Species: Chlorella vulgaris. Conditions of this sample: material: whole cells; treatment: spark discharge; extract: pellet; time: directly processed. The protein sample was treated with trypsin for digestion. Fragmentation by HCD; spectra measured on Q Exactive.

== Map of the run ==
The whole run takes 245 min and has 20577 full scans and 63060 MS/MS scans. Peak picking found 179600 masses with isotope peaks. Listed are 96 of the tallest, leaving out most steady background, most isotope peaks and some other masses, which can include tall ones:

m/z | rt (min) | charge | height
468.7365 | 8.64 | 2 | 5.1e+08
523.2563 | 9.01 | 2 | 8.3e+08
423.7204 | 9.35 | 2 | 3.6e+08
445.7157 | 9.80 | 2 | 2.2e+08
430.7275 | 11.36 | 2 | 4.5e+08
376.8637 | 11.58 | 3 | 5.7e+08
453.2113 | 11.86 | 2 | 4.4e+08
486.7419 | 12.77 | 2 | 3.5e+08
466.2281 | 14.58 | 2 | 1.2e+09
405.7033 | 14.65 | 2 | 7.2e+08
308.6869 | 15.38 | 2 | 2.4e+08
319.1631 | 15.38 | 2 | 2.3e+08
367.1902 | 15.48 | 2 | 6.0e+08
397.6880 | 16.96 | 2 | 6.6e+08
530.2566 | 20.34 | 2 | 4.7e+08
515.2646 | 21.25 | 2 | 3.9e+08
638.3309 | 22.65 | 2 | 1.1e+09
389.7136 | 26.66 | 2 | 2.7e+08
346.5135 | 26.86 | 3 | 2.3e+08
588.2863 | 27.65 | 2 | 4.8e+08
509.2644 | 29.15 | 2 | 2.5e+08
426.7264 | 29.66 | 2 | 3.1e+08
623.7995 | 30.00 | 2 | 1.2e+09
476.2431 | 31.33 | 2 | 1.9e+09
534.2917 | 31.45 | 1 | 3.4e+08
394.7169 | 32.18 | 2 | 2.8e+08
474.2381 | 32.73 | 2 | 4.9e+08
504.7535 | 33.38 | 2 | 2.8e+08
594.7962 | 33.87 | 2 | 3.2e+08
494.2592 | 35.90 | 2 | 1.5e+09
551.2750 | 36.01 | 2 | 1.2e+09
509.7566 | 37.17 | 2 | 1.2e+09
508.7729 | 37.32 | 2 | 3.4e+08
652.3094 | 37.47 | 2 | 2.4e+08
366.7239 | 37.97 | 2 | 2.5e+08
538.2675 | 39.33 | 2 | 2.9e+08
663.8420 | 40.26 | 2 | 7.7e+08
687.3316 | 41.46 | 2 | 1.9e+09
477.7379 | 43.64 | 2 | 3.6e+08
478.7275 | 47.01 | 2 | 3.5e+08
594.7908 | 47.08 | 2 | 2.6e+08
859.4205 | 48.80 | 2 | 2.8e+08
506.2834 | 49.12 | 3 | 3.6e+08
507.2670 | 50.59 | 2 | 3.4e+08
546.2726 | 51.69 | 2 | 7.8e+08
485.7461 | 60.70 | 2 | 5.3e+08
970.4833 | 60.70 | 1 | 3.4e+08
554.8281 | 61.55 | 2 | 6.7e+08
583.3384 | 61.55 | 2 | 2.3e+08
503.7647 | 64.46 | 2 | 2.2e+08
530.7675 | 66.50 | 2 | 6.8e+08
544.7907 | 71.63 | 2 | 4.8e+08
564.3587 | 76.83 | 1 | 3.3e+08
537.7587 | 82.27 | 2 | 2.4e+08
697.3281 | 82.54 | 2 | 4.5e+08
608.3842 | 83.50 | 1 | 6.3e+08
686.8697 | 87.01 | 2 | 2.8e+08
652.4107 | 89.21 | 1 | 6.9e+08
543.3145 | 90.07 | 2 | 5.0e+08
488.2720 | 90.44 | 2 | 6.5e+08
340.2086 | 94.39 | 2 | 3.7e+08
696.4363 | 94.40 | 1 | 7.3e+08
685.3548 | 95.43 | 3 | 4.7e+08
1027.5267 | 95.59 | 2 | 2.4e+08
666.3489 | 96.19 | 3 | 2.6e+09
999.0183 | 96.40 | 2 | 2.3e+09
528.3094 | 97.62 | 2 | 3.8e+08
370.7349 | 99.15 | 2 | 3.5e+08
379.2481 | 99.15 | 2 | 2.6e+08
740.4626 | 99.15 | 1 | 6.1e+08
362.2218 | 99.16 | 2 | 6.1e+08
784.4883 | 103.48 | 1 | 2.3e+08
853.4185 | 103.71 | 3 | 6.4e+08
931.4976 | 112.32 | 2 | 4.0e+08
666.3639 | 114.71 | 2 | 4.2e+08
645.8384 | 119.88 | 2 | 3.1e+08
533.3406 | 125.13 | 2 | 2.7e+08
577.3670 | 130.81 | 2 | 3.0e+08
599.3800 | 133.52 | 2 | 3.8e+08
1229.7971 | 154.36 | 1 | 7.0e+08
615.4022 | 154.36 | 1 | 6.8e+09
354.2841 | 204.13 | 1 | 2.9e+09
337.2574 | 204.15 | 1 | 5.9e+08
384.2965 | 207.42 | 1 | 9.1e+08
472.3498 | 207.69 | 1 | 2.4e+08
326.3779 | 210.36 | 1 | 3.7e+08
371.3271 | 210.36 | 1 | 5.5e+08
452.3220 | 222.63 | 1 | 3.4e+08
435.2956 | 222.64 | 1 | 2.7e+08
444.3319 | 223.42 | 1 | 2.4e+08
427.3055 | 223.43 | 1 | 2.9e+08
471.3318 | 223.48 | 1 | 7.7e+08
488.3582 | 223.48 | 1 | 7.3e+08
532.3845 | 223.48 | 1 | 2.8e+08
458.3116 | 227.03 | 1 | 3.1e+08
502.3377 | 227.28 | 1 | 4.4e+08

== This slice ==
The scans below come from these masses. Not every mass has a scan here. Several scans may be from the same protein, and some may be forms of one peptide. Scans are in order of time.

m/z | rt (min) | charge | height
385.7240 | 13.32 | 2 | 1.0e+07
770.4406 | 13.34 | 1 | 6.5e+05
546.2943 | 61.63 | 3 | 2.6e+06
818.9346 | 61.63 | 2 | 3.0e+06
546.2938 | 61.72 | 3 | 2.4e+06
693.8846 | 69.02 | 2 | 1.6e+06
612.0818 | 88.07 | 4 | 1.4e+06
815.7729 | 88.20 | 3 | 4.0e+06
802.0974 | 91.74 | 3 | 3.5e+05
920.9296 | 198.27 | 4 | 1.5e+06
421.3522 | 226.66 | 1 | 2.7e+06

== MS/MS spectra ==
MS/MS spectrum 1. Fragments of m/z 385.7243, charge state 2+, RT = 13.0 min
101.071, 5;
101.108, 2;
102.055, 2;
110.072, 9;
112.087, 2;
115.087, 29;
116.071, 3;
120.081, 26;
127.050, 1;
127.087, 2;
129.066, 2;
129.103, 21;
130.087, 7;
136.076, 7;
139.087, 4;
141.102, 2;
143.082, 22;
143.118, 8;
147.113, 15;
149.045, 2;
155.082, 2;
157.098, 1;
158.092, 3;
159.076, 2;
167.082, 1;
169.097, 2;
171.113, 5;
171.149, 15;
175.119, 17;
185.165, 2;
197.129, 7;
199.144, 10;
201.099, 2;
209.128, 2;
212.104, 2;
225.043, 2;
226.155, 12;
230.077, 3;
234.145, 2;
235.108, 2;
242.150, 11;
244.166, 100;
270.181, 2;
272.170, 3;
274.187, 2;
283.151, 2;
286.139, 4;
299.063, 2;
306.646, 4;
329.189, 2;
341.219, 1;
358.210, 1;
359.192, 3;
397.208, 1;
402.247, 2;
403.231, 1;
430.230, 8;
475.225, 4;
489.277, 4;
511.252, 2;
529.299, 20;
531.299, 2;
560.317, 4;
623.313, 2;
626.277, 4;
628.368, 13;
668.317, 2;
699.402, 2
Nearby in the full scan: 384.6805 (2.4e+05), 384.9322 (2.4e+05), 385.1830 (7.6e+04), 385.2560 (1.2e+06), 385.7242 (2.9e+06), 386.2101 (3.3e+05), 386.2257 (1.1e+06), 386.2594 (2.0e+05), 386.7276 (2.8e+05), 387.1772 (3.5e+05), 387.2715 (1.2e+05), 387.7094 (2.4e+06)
Putative peptide: AAVVADPK
Conf.: high, 99%
Ions assigned: 101.108 = imm(K), 115.087 = a2, 129.103 = y1-H2O, 130.087 = y1-NH3, 143.082 = b2, 143.118 = internal-AV-CO, 147.113 = y1, 171.113 = internal-AV, 171.149 = internal-VV-CO, 199.144 = internal-VV, 226.155 = y2-H2O, 242.150 = b3, 244.166 = y2, 270.181 = internal-AVV, 286.139 = internal-VAD, 341.219 = b4, 359.192 = y3, 430.230 = y4, 529.299 = y5, 628.368 = y6, 699.402 = y7

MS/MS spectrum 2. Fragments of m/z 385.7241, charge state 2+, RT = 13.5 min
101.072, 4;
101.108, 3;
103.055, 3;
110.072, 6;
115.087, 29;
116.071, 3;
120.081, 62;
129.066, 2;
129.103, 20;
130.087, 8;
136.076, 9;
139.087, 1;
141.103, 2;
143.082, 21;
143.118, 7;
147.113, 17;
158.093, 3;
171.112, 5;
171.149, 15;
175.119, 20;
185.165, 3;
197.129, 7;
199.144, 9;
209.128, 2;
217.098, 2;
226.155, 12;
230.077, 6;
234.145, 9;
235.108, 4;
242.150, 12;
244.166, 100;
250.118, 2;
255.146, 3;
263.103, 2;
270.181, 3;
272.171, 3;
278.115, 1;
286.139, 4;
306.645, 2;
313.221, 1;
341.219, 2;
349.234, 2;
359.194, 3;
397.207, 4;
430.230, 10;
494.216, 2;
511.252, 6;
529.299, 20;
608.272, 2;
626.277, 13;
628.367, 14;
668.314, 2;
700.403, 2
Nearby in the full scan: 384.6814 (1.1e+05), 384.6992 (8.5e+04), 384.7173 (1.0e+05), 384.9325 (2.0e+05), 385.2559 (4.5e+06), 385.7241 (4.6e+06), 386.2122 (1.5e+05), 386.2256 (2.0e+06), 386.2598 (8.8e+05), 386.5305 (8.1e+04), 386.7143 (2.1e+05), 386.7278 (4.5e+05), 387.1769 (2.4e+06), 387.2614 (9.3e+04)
Same precursor as scan 1. The peaks in common include that scan's b3, b4, y1, y2, y3, y4, y5 and y6.
Putative peptide: AAVVADPK
Conf.: high, 99%
Ions assigned: 101.108 = imm(K), 115.087 = a2, 129.103 = y1-H2O, 130.087 = y1-NH3, 143.082 = b2, 143.118 = internal-AV-CO, 147.113 = y1, 171.112 = internal-AV, 171.149 = internal-VV-CO, 199.144 = internal-VV, 226.155 = y2-H2O, 242.150 = b3, 244.166 = y2, 270.181 = internal-AVV, 286.139 = internal-VAD, 313.221 = a4, 341.219 = b4, 359.194 = y3, 430.230 = y4, 529.299 = y5, 628.367 = y6

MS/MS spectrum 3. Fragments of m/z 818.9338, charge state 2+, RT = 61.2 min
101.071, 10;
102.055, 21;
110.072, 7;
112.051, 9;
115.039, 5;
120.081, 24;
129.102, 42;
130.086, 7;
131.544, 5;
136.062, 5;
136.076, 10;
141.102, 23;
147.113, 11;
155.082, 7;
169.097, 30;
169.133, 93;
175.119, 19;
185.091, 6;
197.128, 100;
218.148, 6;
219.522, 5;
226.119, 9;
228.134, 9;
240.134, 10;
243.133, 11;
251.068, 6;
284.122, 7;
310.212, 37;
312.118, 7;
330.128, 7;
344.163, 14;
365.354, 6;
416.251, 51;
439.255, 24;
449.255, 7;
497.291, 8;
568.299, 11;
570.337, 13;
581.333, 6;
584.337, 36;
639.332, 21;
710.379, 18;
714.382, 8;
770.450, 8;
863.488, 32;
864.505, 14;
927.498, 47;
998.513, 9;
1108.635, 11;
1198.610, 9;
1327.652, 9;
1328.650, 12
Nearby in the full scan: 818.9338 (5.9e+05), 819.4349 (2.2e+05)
Putative peptide: PVLEEAAPVM(+15.99)PAPATK
Conf.: high, 98%
Ions assigned: 102.055 = imm(E), 129.102 = y1-H2O, 130.086 = y1-NH3, 141.102 = internal-AP-CO, 147.113 = y1, 169.097 = internal-AP, 169.133 = a2, 197.128 = b2, 240.134 = internal-AAP, 243.133 = internal-LE, 310.212 = b3, 312.118 = internal-EEA-H2O, 330.128 = internal-EEA, 344.163 = internal-PVM(+15.99), 416.251 = y4, 439.255 = b4, 568.299 = b5, 584.337 = y6, 639.332 = b6, 710.379 = b7, 927.498 = y9, 1198.610 = y12, 1327.652 = y13, 1328.650 = y13 M+1

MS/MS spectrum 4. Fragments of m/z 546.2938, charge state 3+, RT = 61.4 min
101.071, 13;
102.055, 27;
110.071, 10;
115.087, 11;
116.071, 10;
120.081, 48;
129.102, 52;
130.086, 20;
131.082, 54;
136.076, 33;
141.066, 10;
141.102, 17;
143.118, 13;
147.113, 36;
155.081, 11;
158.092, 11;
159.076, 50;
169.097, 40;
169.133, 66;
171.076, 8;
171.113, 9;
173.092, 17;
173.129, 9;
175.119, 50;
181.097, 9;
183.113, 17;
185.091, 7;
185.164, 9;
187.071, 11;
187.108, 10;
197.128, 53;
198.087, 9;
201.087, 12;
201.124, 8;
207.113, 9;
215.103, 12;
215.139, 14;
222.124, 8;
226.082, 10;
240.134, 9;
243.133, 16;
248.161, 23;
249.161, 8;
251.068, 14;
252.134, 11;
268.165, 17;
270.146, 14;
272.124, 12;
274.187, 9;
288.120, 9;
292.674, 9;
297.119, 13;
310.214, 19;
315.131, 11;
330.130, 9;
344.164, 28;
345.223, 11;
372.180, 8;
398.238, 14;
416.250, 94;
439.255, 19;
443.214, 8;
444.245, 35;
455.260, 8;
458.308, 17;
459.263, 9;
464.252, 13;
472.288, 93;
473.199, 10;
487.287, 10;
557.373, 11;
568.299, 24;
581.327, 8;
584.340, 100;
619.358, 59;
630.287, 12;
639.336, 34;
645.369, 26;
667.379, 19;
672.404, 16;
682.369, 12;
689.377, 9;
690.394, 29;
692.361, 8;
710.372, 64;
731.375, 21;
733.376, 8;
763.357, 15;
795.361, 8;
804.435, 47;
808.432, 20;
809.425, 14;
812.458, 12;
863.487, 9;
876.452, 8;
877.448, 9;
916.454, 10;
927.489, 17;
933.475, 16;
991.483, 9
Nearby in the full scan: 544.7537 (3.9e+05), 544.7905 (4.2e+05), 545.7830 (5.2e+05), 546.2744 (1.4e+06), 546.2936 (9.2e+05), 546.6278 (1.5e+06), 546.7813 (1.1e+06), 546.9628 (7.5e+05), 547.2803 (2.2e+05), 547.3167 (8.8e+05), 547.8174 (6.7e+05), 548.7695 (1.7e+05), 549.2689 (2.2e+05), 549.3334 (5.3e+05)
The same neutral mass as scan 3, at another charge and at about the same time. Recurring here: scan 3's b4, b5, b6, b7, y1, y4, y6 and y9.
Putative peptide: PVLEEAAPVM(+15.99)PAPATK
Conf.: high, 99%
Ions assigned: 102.055 = imm(E), 116.071 = y2-NH3^2, 129.102 = y1-H2O, 130.086 = y1-NH3, 147.113 = y1, 169.133 = a2, 197.128 = b2, 240.134 = internal-AAP, 248.161 = y2, 252.134 = internal-PAT-H2O, 268.165 = internal-APV, 270.146 = internal-PAT, 272.124 = internal-EAA, 292.674 = y6^2, 310.214 = b3, 330.130 = internal-EEA, 344.164 = internal-PVM(+15.99), 372.180 = internal-LEE, 398.238 = y4-H2O, 416.250 = y4, 439.255 = b4, 443.214 = internal-LEEA, 464.252 = y9^2, 487.287 = y5, 568.299 = b5, 584.340 = y6, 639.336 = b6, 667.379 = y7-CH4SO, 692.361 = b7-H2O, 710.372 = b7, 731.375 = y7, 927.489 = y9

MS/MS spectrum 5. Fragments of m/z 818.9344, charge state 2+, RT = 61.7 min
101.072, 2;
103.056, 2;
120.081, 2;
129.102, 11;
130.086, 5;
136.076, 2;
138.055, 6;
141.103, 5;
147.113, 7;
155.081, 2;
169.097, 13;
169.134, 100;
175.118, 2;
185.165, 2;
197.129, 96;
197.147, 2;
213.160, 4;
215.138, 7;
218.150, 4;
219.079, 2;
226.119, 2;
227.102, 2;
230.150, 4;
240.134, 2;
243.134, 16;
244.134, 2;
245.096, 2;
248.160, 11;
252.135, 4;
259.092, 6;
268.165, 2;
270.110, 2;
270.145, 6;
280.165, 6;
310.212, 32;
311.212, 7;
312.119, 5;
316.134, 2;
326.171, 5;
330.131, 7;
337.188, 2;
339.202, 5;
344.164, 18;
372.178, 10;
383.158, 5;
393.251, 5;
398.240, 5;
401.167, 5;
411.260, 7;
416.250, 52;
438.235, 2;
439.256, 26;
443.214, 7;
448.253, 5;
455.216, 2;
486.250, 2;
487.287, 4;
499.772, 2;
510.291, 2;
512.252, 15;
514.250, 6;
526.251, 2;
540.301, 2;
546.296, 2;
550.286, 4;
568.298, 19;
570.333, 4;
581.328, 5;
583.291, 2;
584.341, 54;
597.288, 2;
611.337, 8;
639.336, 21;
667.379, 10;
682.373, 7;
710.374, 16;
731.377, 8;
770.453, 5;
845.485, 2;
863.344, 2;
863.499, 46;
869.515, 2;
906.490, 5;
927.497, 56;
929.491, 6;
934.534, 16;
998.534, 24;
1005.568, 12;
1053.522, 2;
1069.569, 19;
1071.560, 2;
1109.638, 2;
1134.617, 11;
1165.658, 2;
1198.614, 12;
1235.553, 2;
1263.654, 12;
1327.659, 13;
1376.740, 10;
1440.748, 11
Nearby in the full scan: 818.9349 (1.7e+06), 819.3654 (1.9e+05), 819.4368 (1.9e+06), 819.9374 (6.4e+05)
The same precursor as scan 3. Shared peaks include that scan's b6, b7, y1, y4, y6, y9, y12 and y13.
Putative peptide: PVLEEAAPVM(+15.99)PAPATK
Conf.: high, 99%
Ions assigned: 129.102 = y1-H2O, 130.086 = y1-NH3, 141.103 = internal-AP-CO, 147.113 = y1, 169.097 = internal-AP, 169.134 = a2, 185.165 = internal-VL-CO, 197.129 = b2, 213.160 = internal-VL, 215.138 = internal-LE-CO, 230.150 = y2-H2O, 240.134 = internal-AAP, 243.134 = internal-LE, 245.096 = internal-M(+15.99)P, 248.160 = y2, 252.135 = internal-PAT-H2O, 259.092 = internal-EE, 268.165 = internal-APV, 270.145 = internal-PAT, 310.212 = b3, 312.119 = internal-EEA-H2O, 316.134 = internal-M(+15.99)PA, 330.131 = internal-EEA, 337.188 = internal-PAPA, 339.202 = internal-AAPV, 344.164 = internal-PVM(+15.99), 372.178 = internal-LEE, 398.240 = y4-H2O, 401.167 = internal-EEAA, 411.260 = a4, 416.250 = y4, 438.235 = internal-PAPAT, 439.256 = b4, 443.214 = internal-LEEA, 487.287 = y5, 499.772 = y10^2, 512.252 = internal-PVM(+15.99)PA, 540.301 = a5, 550.286 = b5-H2O, 568.298 = b5, 584.341 = y6, 611.337 = a6, 639.336 = b6, 667.379 = y7-CH4SO, 682.373 = a7, 710.374 = b7, 731.377 = y7, 863.499 = y9-CH4SO, 906.490 = b9, 927.497 = y9, 934.534 = y10-CH4SO, 998.534 = y10, 1005.568 = y11-CH4SO, 1053.522 = b10, 1069.569 = y11, 1134.617 = y12-CH4SO, 1198.614 = y12, 1263.654 = y13-CH4SO, 1327.659 = y13, 1376.740 = y14-CH4SO, 1440.748 = y14

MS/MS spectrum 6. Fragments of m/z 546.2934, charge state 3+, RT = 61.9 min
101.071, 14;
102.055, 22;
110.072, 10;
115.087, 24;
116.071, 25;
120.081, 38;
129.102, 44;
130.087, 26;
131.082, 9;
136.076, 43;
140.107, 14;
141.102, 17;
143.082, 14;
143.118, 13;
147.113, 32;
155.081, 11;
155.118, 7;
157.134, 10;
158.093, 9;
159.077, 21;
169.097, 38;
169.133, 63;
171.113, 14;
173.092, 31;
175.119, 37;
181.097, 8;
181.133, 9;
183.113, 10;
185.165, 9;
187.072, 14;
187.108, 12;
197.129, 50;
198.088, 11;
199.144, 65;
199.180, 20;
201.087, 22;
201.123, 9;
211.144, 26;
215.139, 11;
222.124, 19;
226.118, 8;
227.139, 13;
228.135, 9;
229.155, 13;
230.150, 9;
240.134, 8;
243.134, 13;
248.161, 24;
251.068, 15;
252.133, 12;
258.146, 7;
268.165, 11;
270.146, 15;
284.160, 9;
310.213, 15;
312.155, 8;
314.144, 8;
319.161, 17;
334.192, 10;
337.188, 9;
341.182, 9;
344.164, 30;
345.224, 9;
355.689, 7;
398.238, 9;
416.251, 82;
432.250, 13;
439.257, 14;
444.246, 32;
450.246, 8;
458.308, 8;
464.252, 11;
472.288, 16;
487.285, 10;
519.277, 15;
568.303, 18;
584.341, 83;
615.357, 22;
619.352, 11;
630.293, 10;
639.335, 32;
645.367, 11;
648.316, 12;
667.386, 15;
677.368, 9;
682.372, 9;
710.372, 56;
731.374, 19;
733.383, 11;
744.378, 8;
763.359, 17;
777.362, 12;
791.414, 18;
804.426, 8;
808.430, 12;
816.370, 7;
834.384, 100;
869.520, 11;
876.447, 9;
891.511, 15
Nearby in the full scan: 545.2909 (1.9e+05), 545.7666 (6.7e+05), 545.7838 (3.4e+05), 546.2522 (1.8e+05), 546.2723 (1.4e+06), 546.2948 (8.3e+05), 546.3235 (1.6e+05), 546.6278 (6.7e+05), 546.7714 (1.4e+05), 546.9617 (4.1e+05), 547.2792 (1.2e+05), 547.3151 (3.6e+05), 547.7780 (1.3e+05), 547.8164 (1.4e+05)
Same precursor as scan 4. Recurring here: scan 4's b7, y1, y2, y4, y5, y6, y7 and y9^2.
Putative peptide: PVLEEAAPVM(+15.99)PAPATK
Conf.: high, 99%
Ions assigned: 102.055 = imm(E), 116.071 = y2-NH3^2, 129.102 = y1-H2O, 130.087 = y1-NH3, 147.113 = y1, 169.133 = a2, 197.129 = b2, 230.150 = y2-H2O, 240.134 = internal-AAP, 248.161 = y2, 252.133 = internal-PAT-H2O, 268.165 = internal-APV, 270.146 = internal-PAT, 284.160 = y6-NH3^2, 310.213 = b3, 337.188 = internal-PAPA, 341.182 = internal-APAT, 344.164 = internal-PVM(+15.99), 398.238 = y4-H2O, 416.251 = y4, 432.250 = y9-CH4SO^2, 439.257 = b4, 464.252 = y9^2, 487.285 = y5, 568.303 = b5, 584.341 = y6, 639.335 = b6, 710.372 = b7, 731.374 = y7

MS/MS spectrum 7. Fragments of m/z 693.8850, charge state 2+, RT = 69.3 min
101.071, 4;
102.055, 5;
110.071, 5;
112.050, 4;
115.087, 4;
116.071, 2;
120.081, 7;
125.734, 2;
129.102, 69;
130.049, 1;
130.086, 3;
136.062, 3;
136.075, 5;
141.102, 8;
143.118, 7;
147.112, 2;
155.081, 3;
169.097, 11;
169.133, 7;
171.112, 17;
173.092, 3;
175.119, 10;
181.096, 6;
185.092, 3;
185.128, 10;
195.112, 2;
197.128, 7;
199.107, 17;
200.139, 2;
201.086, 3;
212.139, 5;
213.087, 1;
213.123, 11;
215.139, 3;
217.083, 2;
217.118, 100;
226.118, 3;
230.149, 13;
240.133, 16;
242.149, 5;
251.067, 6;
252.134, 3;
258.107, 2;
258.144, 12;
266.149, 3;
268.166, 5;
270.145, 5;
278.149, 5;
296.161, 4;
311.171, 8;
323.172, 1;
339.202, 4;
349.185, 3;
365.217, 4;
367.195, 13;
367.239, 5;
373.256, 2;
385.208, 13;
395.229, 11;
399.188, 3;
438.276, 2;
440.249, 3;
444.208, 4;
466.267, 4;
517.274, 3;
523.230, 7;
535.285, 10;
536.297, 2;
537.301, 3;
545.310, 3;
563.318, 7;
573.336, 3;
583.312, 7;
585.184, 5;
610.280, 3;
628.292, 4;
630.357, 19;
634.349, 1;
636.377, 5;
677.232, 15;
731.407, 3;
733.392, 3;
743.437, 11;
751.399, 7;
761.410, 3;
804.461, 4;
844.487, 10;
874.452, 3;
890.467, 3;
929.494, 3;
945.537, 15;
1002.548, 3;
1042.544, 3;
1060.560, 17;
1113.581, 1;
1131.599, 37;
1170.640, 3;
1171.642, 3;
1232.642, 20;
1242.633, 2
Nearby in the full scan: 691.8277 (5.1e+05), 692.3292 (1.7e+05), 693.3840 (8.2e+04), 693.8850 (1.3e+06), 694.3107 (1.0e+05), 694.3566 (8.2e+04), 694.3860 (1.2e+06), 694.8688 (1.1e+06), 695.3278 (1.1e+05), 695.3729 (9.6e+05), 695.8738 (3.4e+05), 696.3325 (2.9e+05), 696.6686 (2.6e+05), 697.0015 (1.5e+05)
Putative peptide: AVAPTPVPAPTPAPT
Conf.: high, 99%
Ions assigned: 102.055 = y1-H2O, 143.118 = a2, 171.112 = b2, 199.107 = y2-H2O, 217.118 = y2, 242.149 = b3, 266.149 = internal-PAP, 268.166 = internal-VAP, 270.145 = y3-H2O, 278.149 = internal-PTP-H2O, 296.161 = internal-PTP, 339.202 = b4, 365.217 = internal-PVPA, 367.195 = y4-H2O, 385.208 = y4, 395.229 = internal-PTPV, 440.249 = b5, 535.285 = internal-PAPTPA, 537.301 = b6, 563.318 = internal-PTPVPA, 583.312 = y6, 636.377 = b7, 733.392 = y8-H2O, 751.399 = y8, 804.461 = b9, 929.494 = y10-H2O, 1002.548 = b11, 1170.640 = b13, 1171.642 = b13 M+1

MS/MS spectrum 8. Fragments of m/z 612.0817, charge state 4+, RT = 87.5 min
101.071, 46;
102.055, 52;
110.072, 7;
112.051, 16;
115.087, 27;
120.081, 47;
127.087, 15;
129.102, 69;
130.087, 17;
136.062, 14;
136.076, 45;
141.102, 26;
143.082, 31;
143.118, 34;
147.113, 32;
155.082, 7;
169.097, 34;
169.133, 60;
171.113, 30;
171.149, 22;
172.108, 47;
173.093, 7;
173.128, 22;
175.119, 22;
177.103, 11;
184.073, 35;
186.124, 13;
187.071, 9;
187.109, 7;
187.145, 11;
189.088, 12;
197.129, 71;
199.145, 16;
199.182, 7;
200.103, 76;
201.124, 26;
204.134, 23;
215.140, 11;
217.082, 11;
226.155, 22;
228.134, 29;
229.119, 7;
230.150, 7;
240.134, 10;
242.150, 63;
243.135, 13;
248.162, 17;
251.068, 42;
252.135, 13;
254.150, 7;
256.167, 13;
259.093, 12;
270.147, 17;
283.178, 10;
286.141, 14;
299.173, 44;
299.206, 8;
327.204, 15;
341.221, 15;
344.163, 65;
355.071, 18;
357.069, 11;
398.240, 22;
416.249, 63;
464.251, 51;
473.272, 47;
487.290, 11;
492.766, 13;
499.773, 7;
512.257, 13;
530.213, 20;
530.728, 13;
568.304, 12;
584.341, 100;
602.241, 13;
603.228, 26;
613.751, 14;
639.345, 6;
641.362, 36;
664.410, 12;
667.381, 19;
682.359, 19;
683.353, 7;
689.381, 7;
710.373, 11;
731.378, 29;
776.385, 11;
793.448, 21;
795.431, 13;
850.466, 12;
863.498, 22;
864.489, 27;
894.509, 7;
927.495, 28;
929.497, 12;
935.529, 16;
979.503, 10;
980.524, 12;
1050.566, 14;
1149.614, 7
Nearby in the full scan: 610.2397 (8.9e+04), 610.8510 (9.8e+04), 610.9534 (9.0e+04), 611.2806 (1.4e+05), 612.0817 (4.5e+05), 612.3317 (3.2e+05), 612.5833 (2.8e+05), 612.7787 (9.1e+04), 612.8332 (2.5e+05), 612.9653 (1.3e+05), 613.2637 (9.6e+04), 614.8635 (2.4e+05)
Putative peptide: (+57.02)-AAVVADPKPVLEEAAPVM(+15.99)PAPATK
Conf.: very low, 35%
Ions assigned: 101.071 = a1, 102.055 = imm(E), 129.102 = y1-H2O, 130.087 = y1-NH3, 147.113 = y1, 172.108 = a2, 200.103 = b2, 230.150 = y2-H2O, 240.134 = internal-AAP, 248.162 = y2, 252.135 = internal-PAT-H2O, 270.147 = internal-PAT, 286.141 = internal-VAD, 299.173 = b3, 341.221 = internal-AVVA, 344.163 = internal-PVM(+15.99), 398.240 = b4, 416.249 = y4, 464.251 = y9^2, 487.290 = y5, 499.773 = y10^2, 512.257 = internal-PVM(+15.99)PA, 584.341 = y6, 667.381 = y7-CH4SO, 683.353 = y20^3, 731.378 = y7, 863.498 = y9-CH4SO, 927.495 = y9, 980.524 = y10-H2O

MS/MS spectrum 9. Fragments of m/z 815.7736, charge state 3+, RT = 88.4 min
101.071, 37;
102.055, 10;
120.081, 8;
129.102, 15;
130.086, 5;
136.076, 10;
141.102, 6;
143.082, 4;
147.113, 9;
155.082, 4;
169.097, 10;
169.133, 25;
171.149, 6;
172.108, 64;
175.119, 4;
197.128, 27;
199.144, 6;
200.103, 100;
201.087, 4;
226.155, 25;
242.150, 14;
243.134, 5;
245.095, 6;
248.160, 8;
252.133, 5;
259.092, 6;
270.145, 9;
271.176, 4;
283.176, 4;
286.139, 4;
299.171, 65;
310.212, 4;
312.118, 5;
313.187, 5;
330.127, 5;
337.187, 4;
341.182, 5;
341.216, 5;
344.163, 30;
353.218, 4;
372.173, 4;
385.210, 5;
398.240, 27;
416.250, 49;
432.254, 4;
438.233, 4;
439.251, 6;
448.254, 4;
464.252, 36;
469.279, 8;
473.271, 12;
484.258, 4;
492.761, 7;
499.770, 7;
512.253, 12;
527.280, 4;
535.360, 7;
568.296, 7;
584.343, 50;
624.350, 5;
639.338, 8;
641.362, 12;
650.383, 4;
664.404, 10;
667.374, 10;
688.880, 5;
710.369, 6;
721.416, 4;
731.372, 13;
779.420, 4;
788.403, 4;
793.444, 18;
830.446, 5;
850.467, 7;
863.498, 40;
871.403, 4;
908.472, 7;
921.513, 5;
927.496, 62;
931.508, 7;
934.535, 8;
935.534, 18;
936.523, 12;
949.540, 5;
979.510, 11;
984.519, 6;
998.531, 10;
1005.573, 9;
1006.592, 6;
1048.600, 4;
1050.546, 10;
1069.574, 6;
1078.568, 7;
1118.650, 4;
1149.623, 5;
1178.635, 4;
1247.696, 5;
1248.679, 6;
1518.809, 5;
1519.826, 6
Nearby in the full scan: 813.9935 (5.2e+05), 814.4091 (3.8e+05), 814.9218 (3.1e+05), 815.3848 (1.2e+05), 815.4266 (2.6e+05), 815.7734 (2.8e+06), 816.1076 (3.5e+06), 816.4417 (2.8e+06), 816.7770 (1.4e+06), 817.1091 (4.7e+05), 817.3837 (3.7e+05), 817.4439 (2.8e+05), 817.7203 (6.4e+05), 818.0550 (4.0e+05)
Putative peptide: not identified

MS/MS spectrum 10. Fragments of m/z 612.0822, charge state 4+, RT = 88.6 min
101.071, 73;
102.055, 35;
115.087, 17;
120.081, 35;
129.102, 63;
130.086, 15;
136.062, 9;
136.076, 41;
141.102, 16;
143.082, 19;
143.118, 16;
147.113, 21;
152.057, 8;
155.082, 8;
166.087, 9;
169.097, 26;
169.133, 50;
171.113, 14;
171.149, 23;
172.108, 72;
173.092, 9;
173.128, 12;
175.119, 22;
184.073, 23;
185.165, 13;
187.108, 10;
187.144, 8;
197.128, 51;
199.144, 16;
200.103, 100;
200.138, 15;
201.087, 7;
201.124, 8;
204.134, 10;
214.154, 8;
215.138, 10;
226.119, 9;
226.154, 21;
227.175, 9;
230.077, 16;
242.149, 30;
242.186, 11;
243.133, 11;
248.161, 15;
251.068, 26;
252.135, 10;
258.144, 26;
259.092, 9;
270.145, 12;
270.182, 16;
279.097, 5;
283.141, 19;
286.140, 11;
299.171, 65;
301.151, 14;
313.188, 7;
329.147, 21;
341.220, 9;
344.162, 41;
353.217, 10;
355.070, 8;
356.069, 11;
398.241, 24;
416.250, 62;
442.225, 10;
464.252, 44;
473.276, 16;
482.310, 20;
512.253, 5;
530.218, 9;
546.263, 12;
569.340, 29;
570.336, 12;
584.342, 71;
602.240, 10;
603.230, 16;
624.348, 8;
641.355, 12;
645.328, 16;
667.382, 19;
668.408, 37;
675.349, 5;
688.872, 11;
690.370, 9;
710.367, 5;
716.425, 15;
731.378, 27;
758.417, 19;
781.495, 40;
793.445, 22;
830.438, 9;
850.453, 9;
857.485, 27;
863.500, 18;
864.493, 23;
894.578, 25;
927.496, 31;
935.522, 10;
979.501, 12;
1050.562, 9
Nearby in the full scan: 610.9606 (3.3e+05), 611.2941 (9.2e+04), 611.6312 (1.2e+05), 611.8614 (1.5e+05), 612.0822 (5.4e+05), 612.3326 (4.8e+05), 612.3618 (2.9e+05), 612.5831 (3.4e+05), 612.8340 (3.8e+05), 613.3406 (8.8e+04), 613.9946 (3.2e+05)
Against scan 4, this peptide measures about 808.44 Da heavier. Shared peaks include scan 4's y1, y2, y4, y6, y7, y9 and y9^2.
Putative peptide: (+57.02)-AAVVADPKPVLEEAAPVM(+15.99)PAPATK
Conf.: medium, 70%
Ions assigned: 101.071 = a1, 102.055 = imm(E), 129.102 = y1-H2O, 130.086 = y1-NH3, 147.113 = y1, 172.108 = a2, 200.103 = b2, 248.161 = y2, 252.135 = internal-PAT-H2O, 270.145 = internal-PAT, 270.182 = internal-AVV, 286.140 = internal-VAD, 299.171 = b3, 341.220 = internal-AVVA, 344.162 = internal-PVM(+15.99), 398.241 = b4, 416.250 = y4, 464.252 = y9^2, 512.253 = internal-PVM(+15.99)PA, 584.342 = y6, 624.348 = b12^2, 667.382 = y7-CH4SO, 688.872 = b13^2, 731.378 = y7, 830.438 = y8, 863.500 = y9-CH4SO, 927.496 = y9

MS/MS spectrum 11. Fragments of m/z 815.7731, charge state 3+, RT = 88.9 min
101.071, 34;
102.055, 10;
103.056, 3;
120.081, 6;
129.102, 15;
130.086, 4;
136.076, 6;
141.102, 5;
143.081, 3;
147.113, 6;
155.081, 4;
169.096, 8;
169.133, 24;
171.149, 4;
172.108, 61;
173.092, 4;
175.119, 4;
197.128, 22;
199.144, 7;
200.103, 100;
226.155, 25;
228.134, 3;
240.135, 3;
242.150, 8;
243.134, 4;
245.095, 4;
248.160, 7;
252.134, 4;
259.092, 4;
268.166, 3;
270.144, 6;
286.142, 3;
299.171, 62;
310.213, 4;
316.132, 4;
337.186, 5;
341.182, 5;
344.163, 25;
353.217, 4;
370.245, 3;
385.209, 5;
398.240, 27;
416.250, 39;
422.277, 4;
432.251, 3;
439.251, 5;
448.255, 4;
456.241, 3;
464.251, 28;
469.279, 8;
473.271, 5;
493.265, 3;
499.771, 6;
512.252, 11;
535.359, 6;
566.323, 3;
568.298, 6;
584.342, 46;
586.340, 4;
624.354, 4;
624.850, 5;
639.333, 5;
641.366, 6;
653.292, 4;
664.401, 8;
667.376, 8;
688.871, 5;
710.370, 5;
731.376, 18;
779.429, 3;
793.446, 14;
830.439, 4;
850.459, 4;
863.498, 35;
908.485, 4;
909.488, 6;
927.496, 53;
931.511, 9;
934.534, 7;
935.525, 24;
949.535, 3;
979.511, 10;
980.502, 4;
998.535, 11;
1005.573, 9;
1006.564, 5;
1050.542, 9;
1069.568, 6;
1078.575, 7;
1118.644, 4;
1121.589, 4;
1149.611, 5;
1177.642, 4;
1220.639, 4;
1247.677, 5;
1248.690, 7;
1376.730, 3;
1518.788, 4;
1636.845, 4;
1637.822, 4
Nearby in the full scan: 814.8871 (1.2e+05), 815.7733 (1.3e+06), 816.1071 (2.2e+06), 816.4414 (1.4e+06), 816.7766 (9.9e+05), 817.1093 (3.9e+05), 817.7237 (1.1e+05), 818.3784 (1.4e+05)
Relative to scan 4, this peptide measures about 808.44 Da heavier. Recurring here: that scan's y1, y2, y4, y6, y7, y9 and y9^2. Moved by the same mass: scan 4's b2 to 1005.573 (b10 here), b3 to 1118.644 (b11 here), b5 to 1376.730 (b13 here).
Putative peptide: (+57.02)-AAVVADPKPVLEEAAPVM(+15.99)PAPATK
Conf.: medium, 75%
Ions assigned: 101.071 = a1, 102.055 = imm(E), 129.102 = y1-H2O, 130.086 = y1-NH3, 141.102 = internal-AP-CO, 143.081 = internal-AA, 147.113 = y1, 155.081 = internal-AT-H2O, 169.096 = internal-AP, 169.133 = internal-PV-CO, 171.149 = internal-VV-CO, 172.108 = a2, 173.092 = internal-AT, 197.128 = internal-PV, 199.144 = internal-VV, 200.103 = b2, 226.155 = internal-PK, 240.135 = internal-AAP, 243.134 = internal-LE, 245.095 = internal-M(+15.99)P, 248.160 = y2, 252.134 = internal-PAT-H2O, 259.092 = internal-EE, 268.166 = internal-APV, 270.144 = internal-PAT, 286.142 = internal-VAD, 299.171 = b3, 310.213 = internal-PVL, 316.132 = internal-M(+15.99)PA, 337.186 = internal-PAPA, 341.182 = internal-DPK, 344.163 = internal-PVM(+15.99), 370.245 = a4, 385.209 = internal-VVAD, 398.240 = b4, 416.250 = y4, 422.277 = internal-PKPV, 432.251 = y9-CH4SO^2, 464.251 = y9^2, 469.279 = b5, 499.771 = y10^2, 512.252 = internal-PVM(+15.99)PA, 535.359 = internal-PKPVL, 566.323 = y6-H2O, 568.298 = internal-PVLEE, 584.342 = y6, 624.354 = b12^2, 624.850 = b12^2 M+1, 639.333 = internal-PVLEEA, 664.401 = internal-PKPVLE, 667.376 = y7-CH4SO, 688.871 = b13^2, 731.376 = y7, 830.439 = y8, 863.498 = y9-CH4SO, 909.488 = y9-H2O, 927.496 = y9, 931.511 = y18^2, 934.534 = y10-CH4SO, 980.502 = y19-NH3^2, 998.535 = y10, 1005.573 = b10, 1069.568 = y11, 1118.644 = b11, 1376.730 = b13, 1636.845 = y16

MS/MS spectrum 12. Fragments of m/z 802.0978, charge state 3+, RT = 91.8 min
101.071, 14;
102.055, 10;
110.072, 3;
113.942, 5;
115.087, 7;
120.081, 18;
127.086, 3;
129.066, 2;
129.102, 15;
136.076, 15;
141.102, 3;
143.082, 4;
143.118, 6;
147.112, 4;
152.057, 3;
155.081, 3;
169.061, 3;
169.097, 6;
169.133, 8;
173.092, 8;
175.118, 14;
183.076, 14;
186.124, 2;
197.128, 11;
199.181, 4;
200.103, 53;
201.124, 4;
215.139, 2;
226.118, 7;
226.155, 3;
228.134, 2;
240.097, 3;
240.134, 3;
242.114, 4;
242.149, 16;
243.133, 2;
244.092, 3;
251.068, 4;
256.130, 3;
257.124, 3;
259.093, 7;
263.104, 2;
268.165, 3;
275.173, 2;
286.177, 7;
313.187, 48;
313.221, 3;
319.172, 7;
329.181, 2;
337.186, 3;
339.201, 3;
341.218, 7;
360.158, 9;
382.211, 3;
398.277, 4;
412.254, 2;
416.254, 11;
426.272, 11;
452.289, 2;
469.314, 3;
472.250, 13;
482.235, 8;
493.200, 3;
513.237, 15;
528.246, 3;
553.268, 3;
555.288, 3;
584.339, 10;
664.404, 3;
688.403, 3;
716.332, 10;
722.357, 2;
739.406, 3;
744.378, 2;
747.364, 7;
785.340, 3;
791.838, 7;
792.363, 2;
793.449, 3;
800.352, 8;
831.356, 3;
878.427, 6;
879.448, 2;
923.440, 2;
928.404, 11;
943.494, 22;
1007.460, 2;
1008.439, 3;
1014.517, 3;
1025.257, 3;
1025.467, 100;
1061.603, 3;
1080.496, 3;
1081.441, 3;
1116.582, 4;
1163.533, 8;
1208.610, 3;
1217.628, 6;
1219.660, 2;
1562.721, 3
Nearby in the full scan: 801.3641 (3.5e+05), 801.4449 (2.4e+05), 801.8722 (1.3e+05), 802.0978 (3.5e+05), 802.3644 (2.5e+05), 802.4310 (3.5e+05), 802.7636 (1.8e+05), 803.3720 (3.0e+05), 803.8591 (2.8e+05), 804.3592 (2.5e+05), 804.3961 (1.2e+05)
Putative peptide: AAVVADPKPVLEEAAPVM(+31.99)PAPATK
Conf.: low, 40%
Ions assigned: 102.055 = imm(E), 115.087 = a2, 129.102 = y1-H2O, 143.082 = b2, 147.112 = y1, 242.149 = b3, 313.221 = a4, 341.218 = b4, 412.254 = b5, 416.254 = y4, 472.250 = y9^2, 584.339 = y6, 747.364 = y7, 943.494 = y9, 1014.517 = y10

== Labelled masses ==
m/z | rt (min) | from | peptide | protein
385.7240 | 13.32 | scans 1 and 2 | AAVVADPK | Uncharacterized protein (A0A9D4TJV9)
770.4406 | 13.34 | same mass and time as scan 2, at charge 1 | AAVVADPK | Uncharacterized protein (A0A9D4TJV9)
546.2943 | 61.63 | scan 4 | PVLEEAAPVM(+15.99)PAPATK | Uncharacterized protein (A0A9D4TJV9)
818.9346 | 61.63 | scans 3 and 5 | PVLEEAAPVM(+15.99)PAPATK | Uncharacterized protein (A0A9D4TJV9)
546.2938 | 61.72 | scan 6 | PVLEEAAPVM(+15.99)PAPATK | Uncharacterized protein (A0A9D4TJV9)
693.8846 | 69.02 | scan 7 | AVAPTPVPAPTPAPT | Uncharacterized protein (A0A9D4TJV9)
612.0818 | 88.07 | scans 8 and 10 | (+57.02)-AAVVADPKPVLEEAAPVM(+15.99)PAPATK (uncertain) | Uncharacterized protein (A0A9D4TJV9), if the peptide is right
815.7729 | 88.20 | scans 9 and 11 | (+57.02)-AAVVADPKPVLEEAAPVM(+15.99)PAPATK (uncertain) | Uncharacterized protein (A0A9D4TJV9), if the peptide is right
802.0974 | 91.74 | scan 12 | AAVVADPKPVLEEAAPVM(+31.99)PAPATK (only a guess) | Uncharacterized protein (A0A9D4TJV9), if the peptide is right
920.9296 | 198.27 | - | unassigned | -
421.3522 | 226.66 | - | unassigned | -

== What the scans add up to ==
- Scans 1, 2, 3, 4, 5, 6 and 7: 3 peptides of Uncharacterized protein (D9Q98_010223, A0A9D4TJV9). These scans cover residues 227-265 of its 366 residues. Scans 8, 10, 11 and 12 may belong here too.